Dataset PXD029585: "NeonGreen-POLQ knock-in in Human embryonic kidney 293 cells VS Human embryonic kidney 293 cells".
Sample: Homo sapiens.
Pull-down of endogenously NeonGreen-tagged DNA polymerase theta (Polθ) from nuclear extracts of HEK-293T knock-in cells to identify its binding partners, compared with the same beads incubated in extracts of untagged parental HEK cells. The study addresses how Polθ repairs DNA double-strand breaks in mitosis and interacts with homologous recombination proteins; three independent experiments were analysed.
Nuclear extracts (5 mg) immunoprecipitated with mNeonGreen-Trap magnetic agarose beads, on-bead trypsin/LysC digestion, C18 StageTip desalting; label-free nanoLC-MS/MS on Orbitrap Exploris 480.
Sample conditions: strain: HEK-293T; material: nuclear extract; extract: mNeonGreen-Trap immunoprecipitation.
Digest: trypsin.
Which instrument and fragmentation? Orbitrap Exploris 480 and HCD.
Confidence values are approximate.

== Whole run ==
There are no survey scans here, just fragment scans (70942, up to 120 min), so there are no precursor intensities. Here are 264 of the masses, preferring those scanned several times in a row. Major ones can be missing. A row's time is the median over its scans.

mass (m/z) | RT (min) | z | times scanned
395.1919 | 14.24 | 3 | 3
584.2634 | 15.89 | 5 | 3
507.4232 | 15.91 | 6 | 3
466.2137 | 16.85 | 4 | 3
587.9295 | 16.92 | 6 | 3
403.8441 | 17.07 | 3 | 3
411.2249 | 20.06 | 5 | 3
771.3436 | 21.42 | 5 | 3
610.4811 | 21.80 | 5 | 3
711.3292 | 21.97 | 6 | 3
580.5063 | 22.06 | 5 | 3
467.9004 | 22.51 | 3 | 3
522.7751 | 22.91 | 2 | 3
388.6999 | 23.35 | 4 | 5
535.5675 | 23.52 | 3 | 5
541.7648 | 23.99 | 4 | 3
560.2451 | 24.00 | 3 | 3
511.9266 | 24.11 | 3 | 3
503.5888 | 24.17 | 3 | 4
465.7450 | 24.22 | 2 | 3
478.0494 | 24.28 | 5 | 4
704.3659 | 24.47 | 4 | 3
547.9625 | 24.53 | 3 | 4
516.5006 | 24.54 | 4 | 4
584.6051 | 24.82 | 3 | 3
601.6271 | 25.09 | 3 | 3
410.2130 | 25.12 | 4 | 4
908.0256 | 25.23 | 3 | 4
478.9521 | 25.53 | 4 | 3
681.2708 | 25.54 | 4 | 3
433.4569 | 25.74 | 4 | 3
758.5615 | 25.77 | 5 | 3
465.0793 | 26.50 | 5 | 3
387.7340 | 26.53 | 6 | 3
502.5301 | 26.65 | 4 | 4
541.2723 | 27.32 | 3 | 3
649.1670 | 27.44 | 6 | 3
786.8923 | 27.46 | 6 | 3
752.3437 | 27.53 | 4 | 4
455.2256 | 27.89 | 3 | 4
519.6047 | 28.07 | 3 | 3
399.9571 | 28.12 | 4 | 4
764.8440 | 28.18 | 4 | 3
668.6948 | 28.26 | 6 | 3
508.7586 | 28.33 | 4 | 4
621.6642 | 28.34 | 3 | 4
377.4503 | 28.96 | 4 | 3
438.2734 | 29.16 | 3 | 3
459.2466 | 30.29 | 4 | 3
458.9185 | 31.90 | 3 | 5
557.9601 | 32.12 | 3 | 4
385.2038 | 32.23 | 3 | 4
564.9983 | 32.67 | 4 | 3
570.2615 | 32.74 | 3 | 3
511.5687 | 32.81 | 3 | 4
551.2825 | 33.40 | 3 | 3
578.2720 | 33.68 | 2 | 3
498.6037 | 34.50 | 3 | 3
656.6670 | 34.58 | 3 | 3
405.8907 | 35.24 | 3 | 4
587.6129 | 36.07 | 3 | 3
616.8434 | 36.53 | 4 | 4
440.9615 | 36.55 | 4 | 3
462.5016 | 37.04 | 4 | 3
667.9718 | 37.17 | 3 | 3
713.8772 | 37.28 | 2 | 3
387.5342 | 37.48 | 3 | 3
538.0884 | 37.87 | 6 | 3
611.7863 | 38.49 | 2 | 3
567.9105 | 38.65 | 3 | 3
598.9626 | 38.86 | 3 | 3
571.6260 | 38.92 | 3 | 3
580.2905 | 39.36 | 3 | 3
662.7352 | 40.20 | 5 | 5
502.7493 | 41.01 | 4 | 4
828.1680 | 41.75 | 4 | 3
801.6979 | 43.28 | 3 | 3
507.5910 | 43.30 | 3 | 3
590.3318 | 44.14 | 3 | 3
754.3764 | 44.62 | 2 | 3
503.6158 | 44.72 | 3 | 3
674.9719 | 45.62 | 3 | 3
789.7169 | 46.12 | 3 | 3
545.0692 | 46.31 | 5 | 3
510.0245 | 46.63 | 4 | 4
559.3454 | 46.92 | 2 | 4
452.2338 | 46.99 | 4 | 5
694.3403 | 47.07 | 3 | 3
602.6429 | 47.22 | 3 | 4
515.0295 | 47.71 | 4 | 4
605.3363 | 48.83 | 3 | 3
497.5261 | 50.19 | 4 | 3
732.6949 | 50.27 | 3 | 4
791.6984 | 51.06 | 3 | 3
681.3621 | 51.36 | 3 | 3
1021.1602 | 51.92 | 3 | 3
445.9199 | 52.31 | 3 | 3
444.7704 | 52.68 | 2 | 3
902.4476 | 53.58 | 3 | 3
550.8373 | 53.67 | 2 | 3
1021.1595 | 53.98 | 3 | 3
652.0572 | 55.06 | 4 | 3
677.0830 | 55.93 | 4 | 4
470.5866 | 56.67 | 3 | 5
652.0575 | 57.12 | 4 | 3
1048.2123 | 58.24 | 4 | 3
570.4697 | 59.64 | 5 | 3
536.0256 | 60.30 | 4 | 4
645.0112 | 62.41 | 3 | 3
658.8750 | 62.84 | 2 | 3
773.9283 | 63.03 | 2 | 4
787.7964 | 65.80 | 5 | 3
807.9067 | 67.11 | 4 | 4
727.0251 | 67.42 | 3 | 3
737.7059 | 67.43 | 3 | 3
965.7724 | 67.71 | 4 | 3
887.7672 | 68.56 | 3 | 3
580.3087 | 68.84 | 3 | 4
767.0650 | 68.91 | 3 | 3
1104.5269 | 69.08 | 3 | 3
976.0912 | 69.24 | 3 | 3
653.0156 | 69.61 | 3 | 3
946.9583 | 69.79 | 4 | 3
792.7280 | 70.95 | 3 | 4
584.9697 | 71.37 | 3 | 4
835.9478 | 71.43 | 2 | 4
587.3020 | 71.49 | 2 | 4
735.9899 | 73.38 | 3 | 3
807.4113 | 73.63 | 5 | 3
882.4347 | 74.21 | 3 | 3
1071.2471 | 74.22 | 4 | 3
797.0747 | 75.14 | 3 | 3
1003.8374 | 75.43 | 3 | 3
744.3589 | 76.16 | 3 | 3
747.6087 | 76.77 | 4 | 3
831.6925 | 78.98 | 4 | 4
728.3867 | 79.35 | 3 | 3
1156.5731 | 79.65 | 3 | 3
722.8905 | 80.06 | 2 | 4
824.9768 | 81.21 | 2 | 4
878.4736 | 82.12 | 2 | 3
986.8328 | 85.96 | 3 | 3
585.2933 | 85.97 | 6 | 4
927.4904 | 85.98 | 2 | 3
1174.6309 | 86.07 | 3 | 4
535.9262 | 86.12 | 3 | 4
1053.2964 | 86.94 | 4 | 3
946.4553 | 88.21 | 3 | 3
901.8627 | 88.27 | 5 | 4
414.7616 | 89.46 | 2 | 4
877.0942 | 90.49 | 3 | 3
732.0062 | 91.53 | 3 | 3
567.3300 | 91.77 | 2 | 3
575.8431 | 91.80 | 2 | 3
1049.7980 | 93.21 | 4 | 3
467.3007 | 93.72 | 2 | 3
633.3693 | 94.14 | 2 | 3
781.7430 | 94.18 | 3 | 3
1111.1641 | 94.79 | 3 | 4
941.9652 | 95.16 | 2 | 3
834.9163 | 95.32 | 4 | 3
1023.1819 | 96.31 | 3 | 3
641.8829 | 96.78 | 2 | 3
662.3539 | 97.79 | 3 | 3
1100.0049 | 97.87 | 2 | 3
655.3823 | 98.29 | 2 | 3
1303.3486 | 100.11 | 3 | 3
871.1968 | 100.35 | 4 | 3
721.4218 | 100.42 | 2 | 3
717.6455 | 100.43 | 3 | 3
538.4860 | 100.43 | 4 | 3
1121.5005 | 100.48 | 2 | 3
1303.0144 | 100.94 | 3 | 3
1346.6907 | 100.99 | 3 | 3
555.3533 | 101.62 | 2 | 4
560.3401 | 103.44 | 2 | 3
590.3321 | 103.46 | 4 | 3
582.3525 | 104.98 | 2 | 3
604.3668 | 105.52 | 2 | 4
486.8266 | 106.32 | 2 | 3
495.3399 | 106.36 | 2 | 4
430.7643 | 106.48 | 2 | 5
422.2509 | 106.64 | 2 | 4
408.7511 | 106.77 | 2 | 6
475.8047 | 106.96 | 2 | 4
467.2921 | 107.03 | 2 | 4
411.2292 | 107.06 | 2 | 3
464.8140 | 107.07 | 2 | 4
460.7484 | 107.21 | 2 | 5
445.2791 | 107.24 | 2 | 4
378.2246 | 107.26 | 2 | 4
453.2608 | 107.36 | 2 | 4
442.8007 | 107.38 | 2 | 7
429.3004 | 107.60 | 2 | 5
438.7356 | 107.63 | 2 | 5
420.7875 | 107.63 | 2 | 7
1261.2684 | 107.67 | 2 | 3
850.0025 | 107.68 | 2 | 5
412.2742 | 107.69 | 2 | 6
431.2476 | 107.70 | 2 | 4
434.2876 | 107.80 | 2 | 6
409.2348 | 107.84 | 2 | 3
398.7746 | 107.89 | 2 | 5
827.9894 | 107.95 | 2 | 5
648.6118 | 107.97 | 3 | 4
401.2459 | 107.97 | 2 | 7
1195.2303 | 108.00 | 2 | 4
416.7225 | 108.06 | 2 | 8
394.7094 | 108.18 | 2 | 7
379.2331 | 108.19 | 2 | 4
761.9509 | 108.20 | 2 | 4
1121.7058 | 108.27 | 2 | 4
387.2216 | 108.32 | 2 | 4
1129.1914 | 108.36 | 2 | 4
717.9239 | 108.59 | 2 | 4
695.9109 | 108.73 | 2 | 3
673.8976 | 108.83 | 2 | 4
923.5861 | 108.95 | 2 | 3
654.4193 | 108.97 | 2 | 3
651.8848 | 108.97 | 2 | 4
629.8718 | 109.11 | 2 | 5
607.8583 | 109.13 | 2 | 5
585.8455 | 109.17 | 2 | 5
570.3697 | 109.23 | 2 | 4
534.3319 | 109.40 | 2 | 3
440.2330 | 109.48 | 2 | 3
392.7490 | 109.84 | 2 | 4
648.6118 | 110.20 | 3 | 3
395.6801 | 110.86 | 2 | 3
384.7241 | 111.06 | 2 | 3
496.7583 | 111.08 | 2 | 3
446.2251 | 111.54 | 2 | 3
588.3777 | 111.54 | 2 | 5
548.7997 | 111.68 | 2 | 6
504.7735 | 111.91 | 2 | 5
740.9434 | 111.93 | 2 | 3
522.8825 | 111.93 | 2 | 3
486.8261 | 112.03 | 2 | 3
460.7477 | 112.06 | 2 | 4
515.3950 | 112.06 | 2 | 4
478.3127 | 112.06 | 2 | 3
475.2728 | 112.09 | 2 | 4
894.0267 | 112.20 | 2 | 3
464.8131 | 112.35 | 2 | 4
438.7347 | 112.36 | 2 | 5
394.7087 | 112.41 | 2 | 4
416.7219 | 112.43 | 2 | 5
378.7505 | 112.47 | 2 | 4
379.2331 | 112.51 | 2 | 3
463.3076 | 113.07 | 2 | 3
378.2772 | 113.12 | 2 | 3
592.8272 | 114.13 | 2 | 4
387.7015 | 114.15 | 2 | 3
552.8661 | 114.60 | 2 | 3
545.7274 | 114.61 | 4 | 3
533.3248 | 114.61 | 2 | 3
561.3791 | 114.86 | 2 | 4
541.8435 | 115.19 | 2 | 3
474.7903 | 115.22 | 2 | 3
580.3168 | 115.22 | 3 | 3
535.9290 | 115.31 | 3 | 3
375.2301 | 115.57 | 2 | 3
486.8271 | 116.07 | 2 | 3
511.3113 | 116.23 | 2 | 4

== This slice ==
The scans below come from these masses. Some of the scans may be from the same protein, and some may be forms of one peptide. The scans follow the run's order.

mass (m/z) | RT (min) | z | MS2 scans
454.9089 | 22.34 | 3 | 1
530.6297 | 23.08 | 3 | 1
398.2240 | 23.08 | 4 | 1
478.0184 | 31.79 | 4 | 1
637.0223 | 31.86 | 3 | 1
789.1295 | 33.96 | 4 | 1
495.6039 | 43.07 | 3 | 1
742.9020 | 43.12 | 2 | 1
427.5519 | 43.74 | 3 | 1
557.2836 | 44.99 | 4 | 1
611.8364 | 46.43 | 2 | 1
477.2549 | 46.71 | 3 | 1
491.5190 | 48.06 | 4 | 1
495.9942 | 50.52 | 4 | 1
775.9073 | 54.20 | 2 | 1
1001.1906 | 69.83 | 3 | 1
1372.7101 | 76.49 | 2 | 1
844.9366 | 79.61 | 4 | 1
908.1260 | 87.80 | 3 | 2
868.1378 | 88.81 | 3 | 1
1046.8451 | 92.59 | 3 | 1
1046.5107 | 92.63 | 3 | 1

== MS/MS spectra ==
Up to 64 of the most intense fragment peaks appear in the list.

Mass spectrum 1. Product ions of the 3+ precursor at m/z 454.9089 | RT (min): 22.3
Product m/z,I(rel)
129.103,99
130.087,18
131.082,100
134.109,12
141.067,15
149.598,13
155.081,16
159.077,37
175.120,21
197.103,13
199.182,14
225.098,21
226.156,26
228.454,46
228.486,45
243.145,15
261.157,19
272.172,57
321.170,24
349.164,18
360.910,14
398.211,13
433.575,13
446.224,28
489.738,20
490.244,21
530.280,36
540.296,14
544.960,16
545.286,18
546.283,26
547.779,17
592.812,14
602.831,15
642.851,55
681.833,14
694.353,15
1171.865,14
Interpretation: SALLSHQDIHNK
Certainty: high
Source protein: Zinc finger protein with KRAB and SCAN domains 8 (ZKSCAN8, Q15776)
Assignments: y1-H2O = 129.103, y1-NH3 = 130.087, y2²⁺ = 131.082, b2-H2O = 141.067, b2 = 159.077, y2-H2O = 243.145, y2 = 261.157, y3 = 398.211, y7²⁺ = 446.224, y8²⁺ = 489.738, y8²⁺ 13C = 490.244, y9²⁺ = 546.283, y10²⁺ = 602.831

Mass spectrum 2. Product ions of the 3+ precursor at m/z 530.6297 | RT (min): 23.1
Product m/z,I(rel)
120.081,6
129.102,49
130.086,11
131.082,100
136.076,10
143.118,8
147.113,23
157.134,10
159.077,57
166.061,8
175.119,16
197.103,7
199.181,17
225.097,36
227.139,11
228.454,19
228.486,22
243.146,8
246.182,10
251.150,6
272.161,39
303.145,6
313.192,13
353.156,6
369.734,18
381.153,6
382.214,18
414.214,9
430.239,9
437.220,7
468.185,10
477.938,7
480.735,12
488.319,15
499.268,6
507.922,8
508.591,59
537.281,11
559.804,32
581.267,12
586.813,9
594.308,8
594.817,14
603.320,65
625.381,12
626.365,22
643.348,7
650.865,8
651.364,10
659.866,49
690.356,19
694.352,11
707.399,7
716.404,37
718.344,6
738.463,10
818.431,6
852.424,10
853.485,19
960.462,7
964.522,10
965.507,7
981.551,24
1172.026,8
Compared with scan 1, the neutral mass is about 227.16 Da heavier. Shared peaks include scan 1's b2. Shifted by that mass, divided by the ion's charge: scan 1's y2 to 488.319 (y4 here), y3 to 625.381 (y5 here), y7²⁺ to 559.804 (y9²⁺ here), y8²⁺ to 603.320 (y10²⁺ here), y9²⁺ to 659.866 (y11²⁺ here).
Interpretation: SALLSHQDIHNKVK
Certainty: high
Source protein: Zinc finger protein with KRAB and SCAN domains 8 (ZKSCAN8, Q15776)
Assignments: y1-H2O = 129.102, y1-NH3 = 130.086, a2 = 131.082, y1 = 147.113, b2 = 159.077, int(SH-CO) = 197.103, int(SH) = 225.097, int(NK) = 243.146, y2 = 246.182, int(IH) = 251.150, b3 = 272.161, y5²⁺ = 313.192, int(SHQ) = 353.156, y6²⁺ = 369.734, int(HQD) = 381.153, int(SHQD) = 468.185, y12³⁺ = 477.938, y4 = 488.319, y9²⁺ = 559.804, y10-NH3²⁺ = 594.817, y10²⁺ = 603.320, y5 = 625.381, y11-H2O²⁺ = 650.865, y11-H2O²⁺ 13C = 651.364, y11²⁺ = 659.866, y12-H2O²⁺ = 707.399, y12²⁺ = 716.404, y6 = 738.463, b8 = 852.424, y7 = 853.485, y8-NH3 = 964.522, b9 = 965.507, y8 = 981.551

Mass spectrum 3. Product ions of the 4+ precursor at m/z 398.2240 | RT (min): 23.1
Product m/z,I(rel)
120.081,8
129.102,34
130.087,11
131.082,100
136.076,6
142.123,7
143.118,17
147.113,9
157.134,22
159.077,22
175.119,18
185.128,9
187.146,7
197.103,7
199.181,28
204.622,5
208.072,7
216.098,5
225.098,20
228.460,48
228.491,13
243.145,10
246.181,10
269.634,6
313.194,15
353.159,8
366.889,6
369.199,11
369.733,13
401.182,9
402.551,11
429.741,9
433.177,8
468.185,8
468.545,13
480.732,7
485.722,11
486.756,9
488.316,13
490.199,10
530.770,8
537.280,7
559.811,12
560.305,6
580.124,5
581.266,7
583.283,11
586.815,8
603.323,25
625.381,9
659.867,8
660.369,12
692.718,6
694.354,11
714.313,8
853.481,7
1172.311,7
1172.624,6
The same neutral mass as scan 2, in a different charge state and at about the same time. Recurring here: that scan's y4, y5, y5²⁺, y6²⁺, y7, y9²⁺, y10²⁺ and y11²⁺.
Interpretation: SALLSHQDIHNKVK
Certainty: high
Source protein: Zinc finger protein with KRAB and SCAN domains 8 (ZKSCAN8, Q15776)
Assignments: y1-H2O = 129.102, y1-NH3 = 130.087, a2 = 131.082, y1 = 147.113, b2 = 159.077, y2 = 246.181, y5²⁺ = 313.194, int(SHQ) = 353.159, b7²⁺ = 369.199, y6²⁺ = 369.733, y10³⁺ = 402.551, int(SHQD) = 468.185, y4 = 488.316, y9²⁺ = 559.811, y10²⁺ = 603.323, y5 = 625.381, y11²⁺ = 659.867, y11²⁺ 13C = 660.369, y7 = 853.481

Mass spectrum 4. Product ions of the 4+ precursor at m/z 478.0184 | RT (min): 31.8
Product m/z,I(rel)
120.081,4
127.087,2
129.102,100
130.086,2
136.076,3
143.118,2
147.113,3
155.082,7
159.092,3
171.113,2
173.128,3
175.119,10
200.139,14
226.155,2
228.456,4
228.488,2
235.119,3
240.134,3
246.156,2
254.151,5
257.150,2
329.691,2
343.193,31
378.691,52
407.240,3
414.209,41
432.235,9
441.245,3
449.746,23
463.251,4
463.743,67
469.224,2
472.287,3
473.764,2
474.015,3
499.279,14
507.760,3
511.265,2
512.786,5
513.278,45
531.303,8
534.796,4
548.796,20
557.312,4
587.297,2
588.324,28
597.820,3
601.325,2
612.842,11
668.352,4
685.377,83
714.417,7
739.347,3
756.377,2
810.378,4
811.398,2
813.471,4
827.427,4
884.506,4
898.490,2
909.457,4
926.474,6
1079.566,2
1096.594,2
Interpretation: RRAEAGDAVVAKPGVWAR
Certainty: high
Source protein: Mitochondrial import inner membrane translocase subunit Tim29 (TIMM29, Q9BSF4)
Assignments: int(PG-CO) = 127.087, int(AV-CO) = 143.118, int(PG) = 155.082, imm W = 159.092, int(AV) = 171.113, y1 = 175.119, int(AK) = 200.139, int(KP) = 226.155, y2 = 246.156, int(PGV) = 254.151, b4²⁺ = 257.150, y6²⁺ = 343.193, b7²⁺ = 378.691, y7²⁺ = 407.240, b8²⁺ = 414.209, y3 = 432.235, b13³⁺ = 441.245, b9²⁺ = 463.743, prec-NH3⁴⁺ = 473.764, prec-NH3⁴⁺ 13C = 474.015, int(PGVWA) = 511.265, b10²⁺ = 513.278, y4 = 531.303, b11²⁺ = 548.796, y5 = 588.324, b12²⁺ = 612.842, y6-NH3 = 668.352, y6 = 685.377, b7-NH3 = 739.347, b7 = 756.377, b8-NH3 = 810.378, y7 = 813.471, y8 = 884.506, a9 = 898.490, b9-NH3 = 909.457, b9 = 926.474, b11-NH3 = 1079.566, b11 = 1096.594

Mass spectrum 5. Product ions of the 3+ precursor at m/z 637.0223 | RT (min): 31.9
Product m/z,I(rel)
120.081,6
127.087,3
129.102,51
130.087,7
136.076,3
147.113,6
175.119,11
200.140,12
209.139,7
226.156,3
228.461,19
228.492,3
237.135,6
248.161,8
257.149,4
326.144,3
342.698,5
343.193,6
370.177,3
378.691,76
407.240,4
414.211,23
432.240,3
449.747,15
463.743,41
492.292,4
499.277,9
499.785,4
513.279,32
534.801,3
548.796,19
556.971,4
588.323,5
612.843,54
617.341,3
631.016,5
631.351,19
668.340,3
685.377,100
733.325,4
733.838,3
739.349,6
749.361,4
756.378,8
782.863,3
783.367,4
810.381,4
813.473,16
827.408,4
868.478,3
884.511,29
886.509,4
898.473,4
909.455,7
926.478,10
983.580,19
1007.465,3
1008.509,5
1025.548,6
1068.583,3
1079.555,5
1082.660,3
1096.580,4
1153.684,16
The same neutral mass as scan 4, in a different charge state and at about the same time. Shared peaks include that scan's y1, y3, y5, y6, y6²⁺, y7, y7²⁺ and y8.
Interpretation: RRAEAGDAVVAKPGVWAR
Certainty: high
Source protein: Mitochondrial import inner membrane translocase subunit Tim29 (TIMM29, Q9BSF4)
Assignments: y1 = 175.119, int(AK) = 200.140, int(KP) = 226.156, b4²⁺ = 257.149, y6²⁺ = 343.193, b7-NH3²⁺ = 370.177, b7²⁺ = 378.691, y7²⁺ = 407.240, b8²⁺ = 414.211, y3 = 432.240, b9²⁺ = 463.743, y9²⁺ = 492.292, b10²⁺ = 513.279, b11²⁺ = 548.796, y5 = 588.323, b12²⁺ = 612.843, prec-H2O³⁺ = 631.016, prec-NH3³⁺ = 631.351, y6 = 685.377, b7-NH3 = 739.349, b7 = 756.378, b8-NH3 = 810.381, y7 = 813.473, b8 = 827.408, y8 = 884.511, b9-NH3 = 909.455, b9 = 926.478, y9 = 983.580, b10 = 1025.548, b11-NH3 = 1079.555, y10 = 1082.660, b11 = 1096.580, y11 = 1153.684

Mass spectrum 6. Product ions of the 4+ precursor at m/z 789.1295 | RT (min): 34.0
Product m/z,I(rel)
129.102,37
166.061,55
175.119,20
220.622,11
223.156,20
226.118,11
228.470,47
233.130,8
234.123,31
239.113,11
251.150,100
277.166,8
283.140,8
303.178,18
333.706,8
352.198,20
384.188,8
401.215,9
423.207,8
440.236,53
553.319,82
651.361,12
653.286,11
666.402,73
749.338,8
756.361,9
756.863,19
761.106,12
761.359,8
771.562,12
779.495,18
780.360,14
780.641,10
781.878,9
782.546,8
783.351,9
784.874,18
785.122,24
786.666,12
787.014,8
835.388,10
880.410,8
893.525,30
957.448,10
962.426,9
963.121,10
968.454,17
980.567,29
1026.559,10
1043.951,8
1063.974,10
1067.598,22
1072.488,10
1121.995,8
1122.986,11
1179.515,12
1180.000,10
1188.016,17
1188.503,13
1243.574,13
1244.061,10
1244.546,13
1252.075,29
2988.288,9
Interpretation: THTGEKPYDCSECGKAFSQ(+0.98)KSSLIIHQR isolated at M+2
Certainty: medium
Other possibilities: THTGEKPYDCSECGKAFSQKSSLIIHQR isolated at M+3 (very low)
The extra dalton could be deamidation or an isotope peak.
Source protein: Zinc finger protein 300 (ZNF300, Q96RE9)
Assignments for the leading candidate: y1 = 175.119, y3²⁺ = 220.622, b2 = 239.113, y4²⁺ = 277.166, y2 = 303.178, y5²⁺ = 333.706, y3-NH3 = 423.207, y3 = 440.236, y4 = 553.319, y5 = 666.402, y6 = 779.495, b23²⁺ = 1243.574

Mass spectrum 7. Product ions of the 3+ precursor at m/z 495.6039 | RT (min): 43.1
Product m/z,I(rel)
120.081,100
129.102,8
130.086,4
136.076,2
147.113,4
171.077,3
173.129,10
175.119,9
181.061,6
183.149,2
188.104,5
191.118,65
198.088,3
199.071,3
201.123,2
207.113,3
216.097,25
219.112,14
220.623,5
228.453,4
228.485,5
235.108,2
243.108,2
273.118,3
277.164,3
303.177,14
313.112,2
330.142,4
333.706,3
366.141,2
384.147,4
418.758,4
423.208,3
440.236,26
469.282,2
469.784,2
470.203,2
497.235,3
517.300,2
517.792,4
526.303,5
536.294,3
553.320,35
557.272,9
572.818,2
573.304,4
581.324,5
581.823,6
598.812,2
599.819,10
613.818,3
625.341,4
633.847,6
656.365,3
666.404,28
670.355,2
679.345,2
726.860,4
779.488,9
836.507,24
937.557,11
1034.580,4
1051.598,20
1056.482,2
Interpretation: AFSQNTGLILHQR
Certainty: high
Source protein: Zinc finger protein with KRAB and SCAN domains 8 (ZKSCAN8, Q15776)
Assignments: imm F = 120.081, y1 = 175.119, int(SQ-CO) = 188.104, a2 = 191.118, int(SQ-H2O) = 198.088, int(FS-CO) = 207.113, int(SQ) = 216.097, b2 = 219.112, y3²⁺ = 220.623, int(FS) = 235.108, int(QN) = 243.108, int(NTG) = 273.118, y4²⁺ = 277.164, y2 = 303.177, int(SQN) = 330.142, y5²⁺ = 333.706, y7²⁺ = 418.758, y3-NH3 = 423.208, y3 = 440.236, y8²⁺ = 469.282, y8²⁺ 13C = 469.784, y9-H2O²⁺ = 517.300, y9-NH3²⁺ = 517.792, y9²⁺ = 526.303, y4-NH3 = 536.294, y4 = 553.320, y10-H2O²⁺ = 581.324, y10-NH3²⁺ = 581.823, y11-NH3²⁺ = 625.341, y11²⁺ = 633.847, y5 = 666.404, y6 = 779.488, y7 = 836.507, y8 = 937.557, y9-NH3 = 1034.580, y9 = 1051.598

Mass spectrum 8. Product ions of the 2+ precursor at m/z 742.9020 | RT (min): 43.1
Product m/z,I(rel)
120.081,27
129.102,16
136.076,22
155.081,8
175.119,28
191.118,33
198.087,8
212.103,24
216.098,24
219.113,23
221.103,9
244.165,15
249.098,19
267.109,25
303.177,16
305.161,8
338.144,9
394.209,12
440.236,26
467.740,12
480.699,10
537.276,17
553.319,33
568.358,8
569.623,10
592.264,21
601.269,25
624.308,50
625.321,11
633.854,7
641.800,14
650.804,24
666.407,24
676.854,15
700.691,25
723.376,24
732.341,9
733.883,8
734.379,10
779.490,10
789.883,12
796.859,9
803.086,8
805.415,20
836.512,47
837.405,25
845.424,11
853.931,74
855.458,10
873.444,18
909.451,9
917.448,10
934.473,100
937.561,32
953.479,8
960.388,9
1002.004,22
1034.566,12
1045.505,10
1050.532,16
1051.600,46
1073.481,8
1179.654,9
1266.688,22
The same neutral mass as scan 7, in a different charge state and at about the same time. Shared peaks include that scan's y3, y4, y5, y6, y7, y8, y9 and y11²⁺.
Interpretation: AFSQNTGLILHQR
Certainty: high
Source protein: Zinc finger protein with KRAB and SCAN domains 8 (ZKSCAN8, Q15776)
Assignments: imm F = 120.081, y1 = 175.119, a2 = 191.118, b2 = 219.113, y2 = 303.177, y3 = 440.236, y4 = 553.319, y11²⁺ = 633.854, y5 = 666.407, prec-NH3²⁺ = 734.379, y6 = 779.490, y7 = 836.512, y8 = 937.561, y9-NH3 = 1034.566, y9 = 1051.600, y10 = 1179.654, y11 = 1266.688
Probable co-eluting peptide: EHANDQQHIQVYENGGSQPNVSSQFR, charge 4, m/z 743.09; its peaks: b2 = 267.109, b3 = 338.144, y4 = 537.276, y5 = 624.308, y6 = 723.376, y8 = 934.473, b8 = 960.388, b9 = 1073.481

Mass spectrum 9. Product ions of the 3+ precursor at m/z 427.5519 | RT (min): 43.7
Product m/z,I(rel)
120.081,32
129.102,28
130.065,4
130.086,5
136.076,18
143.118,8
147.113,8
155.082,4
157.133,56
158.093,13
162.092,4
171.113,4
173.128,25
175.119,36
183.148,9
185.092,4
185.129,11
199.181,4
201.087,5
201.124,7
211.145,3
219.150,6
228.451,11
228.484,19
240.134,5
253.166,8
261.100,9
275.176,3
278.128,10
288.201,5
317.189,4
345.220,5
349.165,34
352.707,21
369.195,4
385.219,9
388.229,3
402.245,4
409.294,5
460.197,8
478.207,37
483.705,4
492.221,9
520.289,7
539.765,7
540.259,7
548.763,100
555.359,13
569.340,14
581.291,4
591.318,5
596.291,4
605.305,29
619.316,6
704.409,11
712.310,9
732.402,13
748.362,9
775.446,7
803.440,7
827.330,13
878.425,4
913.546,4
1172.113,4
Interpretation: ALLRDYAEACR
Certainty: high
Source protein: Mitochondrial import inner membrane translocase subunit Tim29 (TIMM29, Q9BSF4)
Assignments: imm Y = 136.076, a2 = 157.133, y1-NH3 = 158.093, y1 = 175.119, b2 = 185.129, int(AE) = 201.087, b4-NH3²⁺ = 219.150, y2-NH3 = 261.100, y2 = 278.128, y3 = 349.165, int(LRD) = 385.219, y4-H2O = 460.197, y4 = 478.207, y8-NH3²⁺ = 483.705, y8²⁺ = 492.221, y9²⁺ = 548.763, b5 = 569.340, y10²⁺ = 605.305, a6 = 704.409, y6 = 712.310, b6 = 732.402, a7 = 775.446, b7 = 803.440, y7 = 827.330

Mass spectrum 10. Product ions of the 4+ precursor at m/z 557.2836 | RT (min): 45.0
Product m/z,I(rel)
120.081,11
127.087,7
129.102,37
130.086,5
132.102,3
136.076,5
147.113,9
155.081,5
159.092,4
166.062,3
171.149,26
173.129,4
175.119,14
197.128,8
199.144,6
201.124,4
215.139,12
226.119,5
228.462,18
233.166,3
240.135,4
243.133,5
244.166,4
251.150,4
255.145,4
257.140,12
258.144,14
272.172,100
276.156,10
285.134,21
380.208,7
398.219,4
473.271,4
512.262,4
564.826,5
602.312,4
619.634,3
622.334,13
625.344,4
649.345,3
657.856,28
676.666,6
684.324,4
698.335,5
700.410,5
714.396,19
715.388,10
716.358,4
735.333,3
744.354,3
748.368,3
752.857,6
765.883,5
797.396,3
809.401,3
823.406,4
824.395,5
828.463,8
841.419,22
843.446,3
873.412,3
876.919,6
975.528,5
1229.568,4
Interpretation: VVGPQQLHSETNERLFDEK
Certainty: fairly high
Source protein: Mitochondrial import inner membrane translocase subunit Tim29 (TIMM29, Q9BSF4)
Assignments: imm F = 120.081, y1-H2O = 129.102, y1-NH3 = 130.086, y1 = 147.113, a2 = 171.149, b2 = 199.144, y2-H2O = 258.144, y2 = 276.156, y17³⁺ = 676.666, y11²⁺ = 684.324, y12-NH3²⁺ = 744.354, y12²⁺ = 752.857, y13²⁺ = 809.401, y14²⁺ = 873.412
Probable co-eluting peptide: HFLNITDPR, charge 2, m/z 556.80; its peaks: y1 = 175.119, y2 = 272.172, b2 = 285.134, b3 = 398.219, b4 = 512.262, b5 = 625.344, y7 = 828.463, b7 = 841.419, y8 = 975.528

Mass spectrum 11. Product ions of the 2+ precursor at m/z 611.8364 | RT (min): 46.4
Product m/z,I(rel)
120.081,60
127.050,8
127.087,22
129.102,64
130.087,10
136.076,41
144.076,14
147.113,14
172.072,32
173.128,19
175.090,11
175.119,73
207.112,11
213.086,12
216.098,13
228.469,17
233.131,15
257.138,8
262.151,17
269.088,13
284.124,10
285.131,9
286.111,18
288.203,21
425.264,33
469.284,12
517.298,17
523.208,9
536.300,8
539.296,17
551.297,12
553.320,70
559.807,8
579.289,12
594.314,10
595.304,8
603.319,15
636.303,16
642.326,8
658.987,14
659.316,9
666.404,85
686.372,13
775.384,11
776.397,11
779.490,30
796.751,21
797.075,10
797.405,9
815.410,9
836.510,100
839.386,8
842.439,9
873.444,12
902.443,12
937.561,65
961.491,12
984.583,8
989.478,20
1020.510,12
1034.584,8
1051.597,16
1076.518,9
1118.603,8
Interpretation: NGNTGLIQHLR
Certainty: high
Source protein: Zinc finger protein with KRAB and SCAN domains 8 (ZKSCAN8, Q15776)
Assignments: a2 = 144.076, b2 = 172.072, y1 = 175.119, int(NT) = 216.098, b3-NH3 = 269.088, b3 = 286.111, y2 = 288.203, y3 = 425.264, y8²⁺ = 469.284, y9-H2O²⁺ = 517.298, y4-NH3 = 536.300, y4 = 553.320, prec-NH3²⁺ = 603.319, y5 = 666.404, y6 = 779.490, y7 = 836.510, y8 = 937.561, y9-NH3 = 1034.584, y9 = 1051.597

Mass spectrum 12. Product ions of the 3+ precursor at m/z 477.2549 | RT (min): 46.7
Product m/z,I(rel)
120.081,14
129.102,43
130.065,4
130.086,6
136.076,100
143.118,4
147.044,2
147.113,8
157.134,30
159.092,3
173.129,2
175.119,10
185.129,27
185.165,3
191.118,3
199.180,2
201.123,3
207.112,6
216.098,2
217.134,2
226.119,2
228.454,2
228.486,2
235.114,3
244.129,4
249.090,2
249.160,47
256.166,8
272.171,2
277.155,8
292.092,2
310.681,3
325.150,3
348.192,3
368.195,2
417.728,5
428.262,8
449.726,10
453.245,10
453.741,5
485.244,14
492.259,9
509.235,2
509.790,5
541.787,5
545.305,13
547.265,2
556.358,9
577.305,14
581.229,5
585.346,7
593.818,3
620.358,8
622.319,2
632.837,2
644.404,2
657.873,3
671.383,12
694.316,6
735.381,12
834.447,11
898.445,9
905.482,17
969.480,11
Interpretation: no confident match

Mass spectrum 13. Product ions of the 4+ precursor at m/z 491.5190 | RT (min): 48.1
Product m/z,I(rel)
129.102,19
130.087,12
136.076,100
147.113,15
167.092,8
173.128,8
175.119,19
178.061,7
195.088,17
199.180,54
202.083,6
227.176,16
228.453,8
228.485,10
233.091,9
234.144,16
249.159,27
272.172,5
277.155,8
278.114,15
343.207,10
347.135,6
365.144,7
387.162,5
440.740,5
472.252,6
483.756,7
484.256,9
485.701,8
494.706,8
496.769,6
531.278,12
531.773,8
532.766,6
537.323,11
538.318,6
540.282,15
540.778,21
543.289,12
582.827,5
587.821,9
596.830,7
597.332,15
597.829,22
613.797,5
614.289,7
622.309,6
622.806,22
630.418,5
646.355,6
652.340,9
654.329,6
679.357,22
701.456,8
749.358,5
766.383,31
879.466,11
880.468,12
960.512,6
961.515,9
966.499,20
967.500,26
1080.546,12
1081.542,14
Interpretation: DRLALSQAHSLVQAEAPR isolated at M+1
Certainty: fairly high
Source protein: Mitochondrial import inner membrane translocase subunit Tim29 (TIMM29, Q9BSF4)
Assignments: y1 = 175.119, y2 = 272.172, y3 = 343.207, y4 = 472.252, b9²⁺ = 496.769, b10-H2O²⁺ = 531.278, b10-NH3²⁺ = 531.773, b10²⁺ = 540.282, b10²⁺ 13C = 540.778, y5 = 543.289, b11-H2O²⁺ = 587.821, b11²⁺ = 596.830, b11²⁺ 13C = 597.332, b11²⁺ 13C2 = 597.829, b12²⁺ = 646.355, y6-NH3 = 654.329

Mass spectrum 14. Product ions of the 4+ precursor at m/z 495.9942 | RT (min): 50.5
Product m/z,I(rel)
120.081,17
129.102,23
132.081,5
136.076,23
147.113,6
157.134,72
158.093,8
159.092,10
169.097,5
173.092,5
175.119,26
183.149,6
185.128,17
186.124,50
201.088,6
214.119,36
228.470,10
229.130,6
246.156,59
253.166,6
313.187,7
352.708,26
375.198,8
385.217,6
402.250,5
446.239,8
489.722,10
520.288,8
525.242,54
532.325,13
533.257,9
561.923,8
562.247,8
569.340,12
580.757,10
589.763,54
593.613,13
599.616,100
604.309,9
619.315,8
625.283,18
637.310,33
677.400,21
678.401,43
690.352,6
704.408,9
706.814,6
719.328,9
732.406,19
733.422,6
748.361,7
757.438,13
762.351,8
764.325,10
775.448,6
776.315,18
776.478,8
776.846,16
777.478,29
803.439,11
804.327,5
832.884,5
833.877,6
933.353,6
Against scan 9, the neutral mass is about 700.31 Da heavier. The peaks in common include that scan's b2, b5, b6, b7 and y1.
Interpretation: ALLRDYAEACRDASAEAR
Certainty: high
Source protein: Mitochondrial import inner membrane translocase subunit Tim29 (TIMM29, Q9BSF4)
Assignments: imm Y = 136.076, a2 = 157.134, y1-NH3 = 158.093, int(AE-CO) = 173.092, y1 = 175.119, b2 = 185.128, int(AE) = 201.088, y2-NH3 = 229.130, y2 = 246.156, y3 = 375.198, int(LRD) = 385.217, y4 = 446.239, y9²⁺ = 489.722, y10²⁺ = 525.242, y15³⁺ = 561.923, b5 = 569.340, y11-H2O²⁺ = 580.757, y11²⁺ = 589.763, y16³⁺ = 599.616, y6 = 604.309, y12²⁺ = 625.283, y17³⁺ = 637.310, a6 = 704.408, y13²⁺ = 706.814, y7 = 719.328, b6 = 732.406, y14²⁺ = 764.325, a7 = 775.448, b7 = 803.439

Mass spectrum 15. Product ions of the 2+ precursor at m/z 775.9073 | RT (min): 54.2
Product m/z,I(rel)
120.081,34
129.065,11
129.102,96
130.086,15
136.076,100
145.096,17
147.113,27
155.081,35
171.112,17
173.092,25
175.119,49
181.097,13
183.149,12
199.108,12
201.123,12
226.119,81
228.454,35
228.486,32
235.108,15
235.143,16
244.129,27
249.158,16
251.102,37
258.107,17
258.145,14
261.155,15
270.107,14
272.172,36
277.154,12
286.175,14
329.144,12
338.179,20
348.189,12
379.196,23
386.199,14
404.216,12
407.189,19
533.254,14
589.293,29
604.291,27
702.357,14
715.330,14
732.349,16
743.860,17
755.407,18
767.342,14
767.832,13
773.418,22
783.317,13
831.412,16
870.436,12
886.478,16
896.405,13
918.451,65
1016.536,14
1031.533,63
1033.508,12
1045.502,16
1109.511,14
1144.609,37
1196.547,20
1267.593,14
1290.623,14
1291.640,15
Interpretation: ATAYILSVQAEEQK
Certainty: high
Source protein: Myc proto-oncogene protein (MYC, P01106)
Assignments: y1-H2O = 129.102, y1-NH3 = 130.086, imm Y = 136.076, a2 = 145.096, y1 = 147.113, b2-H2O = 155.081, b2 = 173.092, int(LS) = 201.123, b3-H2O = 226.119, int(AY) = 235.108, b3 = 244.129, int(YI-CO) = 249.158, int(EQ) = 258.107, y2-NH3 = 258.145, int(YI) = 277.154, int(QAE) = 329.144, int(AYI) = 348.189, a4 = 379.196, y3-H2O = 386.199, y3 = 404.216, b4 = 407.189, y4 = 533.254, y5 = 604.291, y6-NH3 = 715.330, y6 = 732.349, y7 = 831.412, y8 = 918.451, y9 = 1031.533, y10 = 1144.609

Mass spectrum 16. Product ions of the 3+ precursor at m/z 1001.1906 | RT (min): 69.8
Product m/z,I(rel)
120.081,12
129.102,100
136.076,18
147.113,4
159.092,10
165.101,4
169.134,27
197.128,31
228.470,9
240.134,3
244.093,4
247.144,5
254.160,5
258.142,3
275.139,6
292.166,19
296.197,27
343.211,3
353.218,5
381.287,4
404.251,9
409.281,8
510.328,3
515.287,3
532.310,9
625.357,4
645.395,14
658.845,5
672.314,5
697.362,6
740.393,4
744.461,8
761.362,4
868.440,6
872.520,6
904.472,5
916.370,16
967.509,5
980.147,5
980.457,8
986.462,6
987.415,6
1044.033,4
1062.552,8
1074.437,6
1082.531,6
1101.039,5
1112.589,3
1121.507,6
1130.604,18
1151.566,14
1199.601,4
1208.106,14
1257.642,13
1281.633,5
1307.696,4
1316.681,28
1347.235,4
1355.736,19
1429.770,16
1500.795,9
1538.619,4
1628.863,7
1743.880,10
Interpretation: YKPVVLTDDQVDQALWEEQVLQKEK
Certainty: high
Source protein: Mitochondrial import inner membrane translocase subunit Tim29 (TIMM29, Q9BSF4)
Assignments: y1-H2O = 129.102, imm Y = 136.076, y1 = 147.113, imm W = 159.092, y2-H2O = 258.142, b2-NH3 = 275.139, b2 = 292.166, int(PVV) = 296.197, y3 = 404.251, int(PVVL) = 409.281, int(PVVLT) = 510.328, y4-NH3 = 515.287, y4 = 532.310, int(PVVLTD) = 625.357, y5 = 645.395, y10²⁺ = 658.845, y6 = 744.461, y7 = 872.520, y18²⁺ = 1101.039, y9-H2O = 1112.589, y9 = 1130.604, y19²⁺ = 1151.566, y20-NH3²⁺ = 1199.601, y20²⁺ = 1208.106, y21²⁺ = 1257.642, y10 = 1316.681, y11 = 1429.770, y12 = 1500.795, y13 = 1628.863, y14 = 1743.880

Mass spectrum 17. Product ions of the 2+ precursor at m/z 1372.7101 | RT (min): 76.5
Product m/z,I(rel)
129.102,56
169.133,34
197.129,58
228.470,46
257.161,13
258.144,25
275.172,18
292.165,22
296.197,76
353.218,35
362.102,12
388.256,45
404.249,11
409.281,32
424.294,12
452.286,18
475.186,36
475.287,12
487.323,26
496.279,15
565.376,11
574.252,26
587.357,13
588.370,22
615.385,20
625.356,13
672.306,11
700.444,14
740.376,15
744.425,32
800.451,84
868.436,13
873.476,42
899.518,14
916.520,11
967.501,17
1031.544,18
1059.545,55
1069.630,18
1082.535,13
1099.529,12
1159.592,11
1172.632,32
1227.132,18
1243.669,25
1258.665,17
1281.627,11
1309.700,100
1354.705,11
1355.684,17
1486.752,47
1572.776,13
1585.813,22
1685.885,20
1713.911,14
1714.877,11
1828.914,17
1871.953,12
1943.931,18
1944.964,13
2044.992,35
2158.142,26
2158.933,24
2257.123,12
Compared with scan 16, the neutral mass is about 257.14 Da lighter. The peaks in common include scan 16's b2. Shifted by that mass: that scan's y4 to 275.172 (y2 here), y5 to 388.256 (y3 here), y6 to 487.323 (y4 here), y7 to 615.385 (y5 here), y9 to 873.476 (y7 here).
Interpretation: YKPVVLTDDQVDQALWEEQVLQK
Certainty: high
Source protein: Mitochondrial import inner membrane translocase subunit Tim29 (TIMM29, Q9BSF4)
Assignments: y1-H2O = 129.102, int(PV-CO) = 169.133, int(PV) = 197.129, y2-H2O = 257.161, y2-NH3 = 258.144, y2 = 275.172, b2 = 292.165, int(PVV) = 296.197, y3 = 388.256, int(PVVL) = 409.281, int(KPVV) = 424.294, y4 = 487.323, b5 = 587.357, y5 = 615.385, int(PVVLTD) = 625.356, b6 = 700.444, y6 = 744.425, y7 = 873.476, b8 = 916.520, b9 = 1031.544, y8 = 1059.545, b10 = 1159.592, y9 = 1172.632, y21²⁺ = 1227.132, y10 = 1243.669, b11 = 1258.665, y11-NH3 = 1354.705, b12-H2O = 1355.684, y12 = 1486.752, b14 = 1572.776, y13 = 1585.813, b15 = 1685.885, y15 = 1828.914, b16 = 1871.953, y16 = 1943.931, y17 = 2044.992, y19 = 2257.123

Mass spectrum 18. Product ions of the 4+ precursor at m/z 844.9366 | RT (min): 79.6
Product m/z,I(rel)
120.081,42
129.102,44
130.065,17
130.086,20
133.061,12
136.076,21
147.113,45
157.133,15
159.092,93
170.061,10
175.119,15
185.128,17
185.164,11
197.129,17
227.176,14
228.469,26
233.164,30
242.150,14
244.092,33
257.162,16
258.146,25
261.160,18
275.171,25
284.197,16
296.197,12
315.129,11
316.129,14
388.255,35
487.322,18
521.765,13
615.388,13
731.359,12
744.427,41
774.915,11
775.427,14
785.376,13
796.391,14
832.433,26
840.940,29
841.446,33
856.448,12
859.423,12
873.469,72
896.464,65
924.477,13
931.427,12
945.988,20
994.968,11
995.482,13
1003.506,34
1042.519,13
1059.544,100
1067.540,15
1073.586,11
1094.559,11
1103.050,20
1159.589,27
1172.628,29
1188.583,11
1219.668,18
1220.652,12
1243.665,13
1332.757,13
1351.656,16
Relative to scan 17, the neutral mass is about 632.31 Da heavier. Recurring here: that scan's y3, y4, y5, y6, y7, y8, y9 and y10. Shifted by that mass: scan 17's b2 to 924.477 (b7 here), b5 to 1219.668 (b10 here), b6 to 1332.757 (b11 here).
Interpretation: LFDEKYKPVVLTDDQVDQALWEEQVLQK
Certainty: high
Source protein: Mitochondrial import inner membrane translocase subunit Tim29 (TIMM29, Q9BSF4)
Assignments: imm F = 120.081, y1-H2O = 129.102, y1-NH3 = 130.086, imm Y = 136.076, y1 = 147.113, int(AL-CO) = 157.133, imm W = 159.092, int(AL) = 185.128, int(PV) = 197.129, a2 = 233.164, int(LQ) = 242.150, int(DQ) = 244.092, y2-H2O = 257.162, y2-NH3 = 258.146, b2 = 261.160, y2 = 275.171, int(PVV) = 296.197, int(DQA) = 315.129, int(WE) = 316.129, y3 = 388.255, y4 = 487.322, y8-NH3²⁺ = 521.765, y5 = 615.388, y6 = 744.427, b13²⁺ = 774.915, b6 = 796.391, b14²⁺ = 832.433, y7-NH3 = 856.448, y7 = 873.469, b15²⁺ = 896.464, b7 = 924.477, b16²⁺ = 945.988, b17²⁺ = 1003.506, y8-NH3 = 1042.519, y8 = 1059.544, b18²⁺ = 1067.540, b19-NH3²⁺ = 1094.559, b19²⁺ = 1103.050, b20²⁺ = 1159.589, y9 = 1172.628, b10 = 1219.668, y10 = 1243.665, b11 = 1332.757

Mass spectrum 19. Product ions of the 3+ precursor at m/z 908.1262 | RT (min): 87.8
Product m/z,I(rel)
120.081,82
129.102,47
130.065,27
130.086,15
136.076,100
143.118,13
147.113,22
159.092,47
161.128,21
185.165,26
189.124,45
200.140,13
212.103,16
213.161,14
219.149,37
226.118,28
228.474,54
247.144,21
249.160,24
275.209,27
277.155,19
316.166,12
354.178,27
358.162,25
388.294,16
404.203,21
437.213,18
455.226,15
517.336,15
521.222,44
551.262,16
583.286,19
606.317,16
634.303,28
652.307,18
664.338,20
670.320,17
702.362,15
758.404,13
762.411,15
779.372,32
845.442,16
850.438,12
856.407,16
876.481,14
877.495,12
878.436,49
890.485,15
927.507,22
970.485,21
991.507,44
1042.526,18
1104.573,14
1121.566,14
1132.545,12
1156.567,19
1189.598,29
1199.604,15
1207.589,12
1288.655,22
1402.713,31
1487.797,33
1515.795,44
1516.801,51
Interpretation: FVSVGPRDPSFVNIPQQTQSWYLG
Certainty: fairly high
Source protein: Nuclear factor 1 A-type (NFIA, Q12857)
Assignments: imm F = 120.081, imm Y = 136.076, imm W = 159.092, y2 = 189.124, a2 = 219.149, b2 = 247.144, b3-H2O = 316.166, int(PQQ) = 354.178, int(PQQT) = 455.226, int(PQQTQ) = 583.286, int(PQQTQS) = 670.320, b14²⁺ = 758.404, b10 = 1042.526, b11 = 1189.598, y10 = 1207.589, b12 = 1288.655, b13 = 1402.713, a14 = 1487.797, b14 = 1515.795, b14 13C = 1516.801

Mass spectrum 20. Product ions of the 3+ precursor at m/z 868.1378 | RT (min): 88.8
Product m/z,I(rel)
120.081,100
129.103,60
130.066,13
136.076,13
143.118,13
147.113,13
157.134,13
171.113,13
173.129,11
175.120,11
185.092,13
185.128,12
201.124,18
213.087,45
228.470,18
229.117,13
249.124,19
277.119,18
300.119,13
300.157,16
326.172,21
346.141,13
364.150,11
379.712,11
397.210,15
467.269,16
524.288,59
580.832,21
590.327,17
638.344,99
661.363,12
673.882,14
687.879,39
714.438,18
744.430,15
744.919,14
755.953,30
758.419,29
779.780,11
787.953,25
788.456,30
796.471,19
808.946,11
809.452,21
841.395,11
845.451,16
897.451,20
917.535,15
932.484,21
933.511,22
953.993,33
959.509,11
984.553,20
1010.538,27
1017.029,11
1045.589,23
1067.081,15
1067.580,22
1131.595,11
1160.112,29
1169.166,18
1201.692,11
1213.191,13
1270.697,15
Interpretation: GLLGELILLQQQIQEHEEEARR
Certainty: fairly high
Source protein: Isoform 2 of Dynamin-like GTPase OPA1, mitochondrial (OPA1, O60313-2) (or a close relative)
Assignments: a2 = 143.118, b2 = 171.113, y1 = 175.120, y14²⁺ = 897.451, y15²⁺ = 953.993, y16²⁺ = 1010.538, y17²⁺ = 1067.081, y17²⁺ 13C = 1067.580, y18²⁺ = 1131.595, y19²⁺ = 1160.112

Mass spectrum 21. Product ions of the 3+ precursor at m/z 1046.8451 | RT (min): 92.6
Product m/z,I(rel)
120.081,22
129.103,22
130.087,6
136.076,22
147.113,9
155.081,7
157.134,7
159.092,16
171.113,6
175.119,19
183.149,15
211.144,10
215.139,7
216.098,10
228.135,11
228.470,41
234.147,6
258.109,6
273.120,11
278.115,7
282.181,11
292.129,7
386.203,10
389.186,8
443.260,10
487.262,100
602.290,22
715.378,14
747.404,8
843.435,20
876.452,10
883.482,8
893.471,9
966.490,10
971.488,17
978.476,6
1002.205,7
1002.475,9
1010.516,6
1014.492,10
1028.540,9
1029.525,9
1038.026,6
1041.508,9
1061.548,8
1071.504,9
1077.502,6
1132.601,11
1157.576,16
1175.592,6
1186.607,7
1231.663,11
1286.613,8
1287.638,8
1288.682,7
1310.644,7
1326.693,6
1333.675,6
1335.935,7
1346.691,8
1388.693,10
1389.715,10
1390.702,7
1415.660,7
Interpretation: SQGLVSFKDVAVDFTQEEWQQLDPSQR isolated at M+1
Certainty: high
Source protein: Zinc finger protein 300 (ZNF300, Q96RE9)
Assignments: imm F = 120.081, imm W = 159.092, int(GL) = 171.113, y1 = 175.119, b2 = 216.098, int(QE) = 258.109, b3 = 273.120, b4 = 386.203, y4 = 487.262, y5 = 602.290, y6 = 715.378, y7 = 843.435, y8 = 971.488, b11 = 1132.601, y9 = 1157.576, b12 = 1231.663, y10 = 1286.613, b13 = 1346.691, y11 = 1415.660

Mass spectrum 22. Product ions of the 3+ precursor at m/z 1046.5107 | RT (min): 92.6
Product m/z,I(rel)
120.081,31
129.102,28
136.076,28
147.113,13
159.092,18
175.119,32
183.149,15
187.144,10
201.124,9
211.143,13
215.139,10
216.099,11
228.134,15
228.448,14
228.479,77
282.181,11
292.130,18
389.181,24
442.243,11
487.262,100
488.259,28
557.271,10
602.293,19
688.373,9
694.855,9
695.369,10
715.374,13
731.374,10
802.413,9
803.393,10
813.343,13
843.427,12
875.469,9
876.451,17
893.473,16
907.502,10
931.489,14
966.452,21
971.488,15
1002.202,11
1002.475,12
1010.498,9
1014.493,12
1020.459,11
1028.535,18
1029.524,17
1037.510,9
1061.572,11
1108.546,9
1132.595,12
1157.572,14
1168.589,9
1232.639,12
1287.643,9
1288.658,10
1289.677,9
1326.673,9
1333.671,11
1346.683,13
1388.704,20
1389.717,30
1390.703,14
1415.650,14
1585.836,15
Interpretation: SQGLVSFKDVAVDFTQEEWQQLDPSQR
Certainty: fairly high
Source protein: Zinc finger protein 300 (ZNF300, Q96RE9)
Assignments: imm F = 120.081, imm W = 159.092, y1 = 175.119, b2 = 216.099, y4 = 487.262, y5 = 602.293, y6 = 715.374, y7 = 843.427, y8 = 971.488, b10 = 1061.572, b11 = 1132.595, y9 = 1157.572, b13 = 1346.683, y11 = 1415.650

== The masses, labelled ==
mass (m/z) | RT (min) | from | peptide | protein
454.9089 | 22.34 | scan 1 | SALLSHQDIHNK | ZKSCAN8
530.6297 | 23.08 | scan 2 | SALLSHQDIHNKVK | ZKSCAN8
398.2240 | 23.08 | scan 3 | SALLSHQDIHNKVK | ZKSCAN8
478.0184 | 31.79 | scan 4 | RRAEAGDAVVAKPGVWAR | TIMM29
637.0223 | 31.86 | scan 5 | RRAEAGDAVVAKPGVWAR | TIMM29
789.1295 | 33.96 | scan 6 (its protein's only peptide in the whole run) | THTGEKPYDCSECGKAFSQ(+0.98)KSSLIIHQR isolated at M+2 (uncertain) | ZNF300 (rests on one peptide)
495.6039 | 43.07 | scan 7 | AFSQNTGLILHQR | ZKSCAN8
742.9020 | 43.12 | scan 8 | AFSQNTGLILHQR | ZKSCAN8
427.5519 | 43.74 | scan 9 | ALLRDYAEACR | TIMM29
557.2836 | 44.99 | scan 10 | VVGPQQLHSETNERLFDEK | TIMM29
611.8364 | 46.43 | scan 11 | NGNTGLIQHLR | ZKSCAN8
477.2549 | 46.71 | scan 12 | not assigned | -
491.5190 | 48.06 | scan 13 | DRLALSQAHSLVQAEAPR isolated at M+1 | TIMM29
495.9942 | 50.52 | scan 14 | ALLRDYAEACRDASAEAR | TIMM29
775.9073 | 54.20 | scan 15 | ATAYILSVQAEEQK | MYC
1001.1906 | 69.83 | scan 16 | YKPVVLTDDQVDQALWEEQVLQKEK | TIMM29
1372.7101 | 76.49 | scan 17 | YKPVVLTDDQVDQALWEEQVLQK | TIMM29
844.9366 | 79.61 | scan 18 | LFDEKYKPVVLTDDQVDQALWEEQVLQK | TIMM29
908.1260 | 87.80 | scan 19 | FVSVGPRDPSFVNIPQQTQSWYLG | NFIA
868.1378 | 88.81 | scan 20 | GLLGELILLQQQIQEHEEEARR | OPA1 (or a close relative)
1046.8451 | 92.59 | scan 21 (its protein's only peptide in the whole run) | SQGLVSFKDVAVDFTQEEWQQLDPSQR isolated at M+1 | ZNF300 (rests on one peptide)
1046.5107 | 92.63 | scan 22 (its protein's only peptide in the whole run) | SQGLVSFKDVAVDFTQEEWQQLDPSQR | ZNF300 (rests on one peptide)

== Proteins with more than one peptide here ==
- Scans 1, 2, 3, 7, 8 and 11: 4 peptides of Zinc finger protein with KRAB and SCAN domains 8 (ZKSCAN8, Q15776). These scans cover residues 363-376, 386-398 and 528-538 of its 578 residues.
- Scans 4, 5, 9, 10, 13, 14, 16, 17 and 18: 8 peptides of Mitochondrial import inner membrane translocase subunit Tim29 (TIMM29, Q9BSF4). These scans cover residues 13-30, 37-54, 198-241 and 243-260 of its 260 residues.
- Scans 6, 21 and 22: 2 peptides of Zinc finger protein 300 (ZNF300, Q96RE9). These scans cover residues 4-30 and 318-345 of its 604 residues.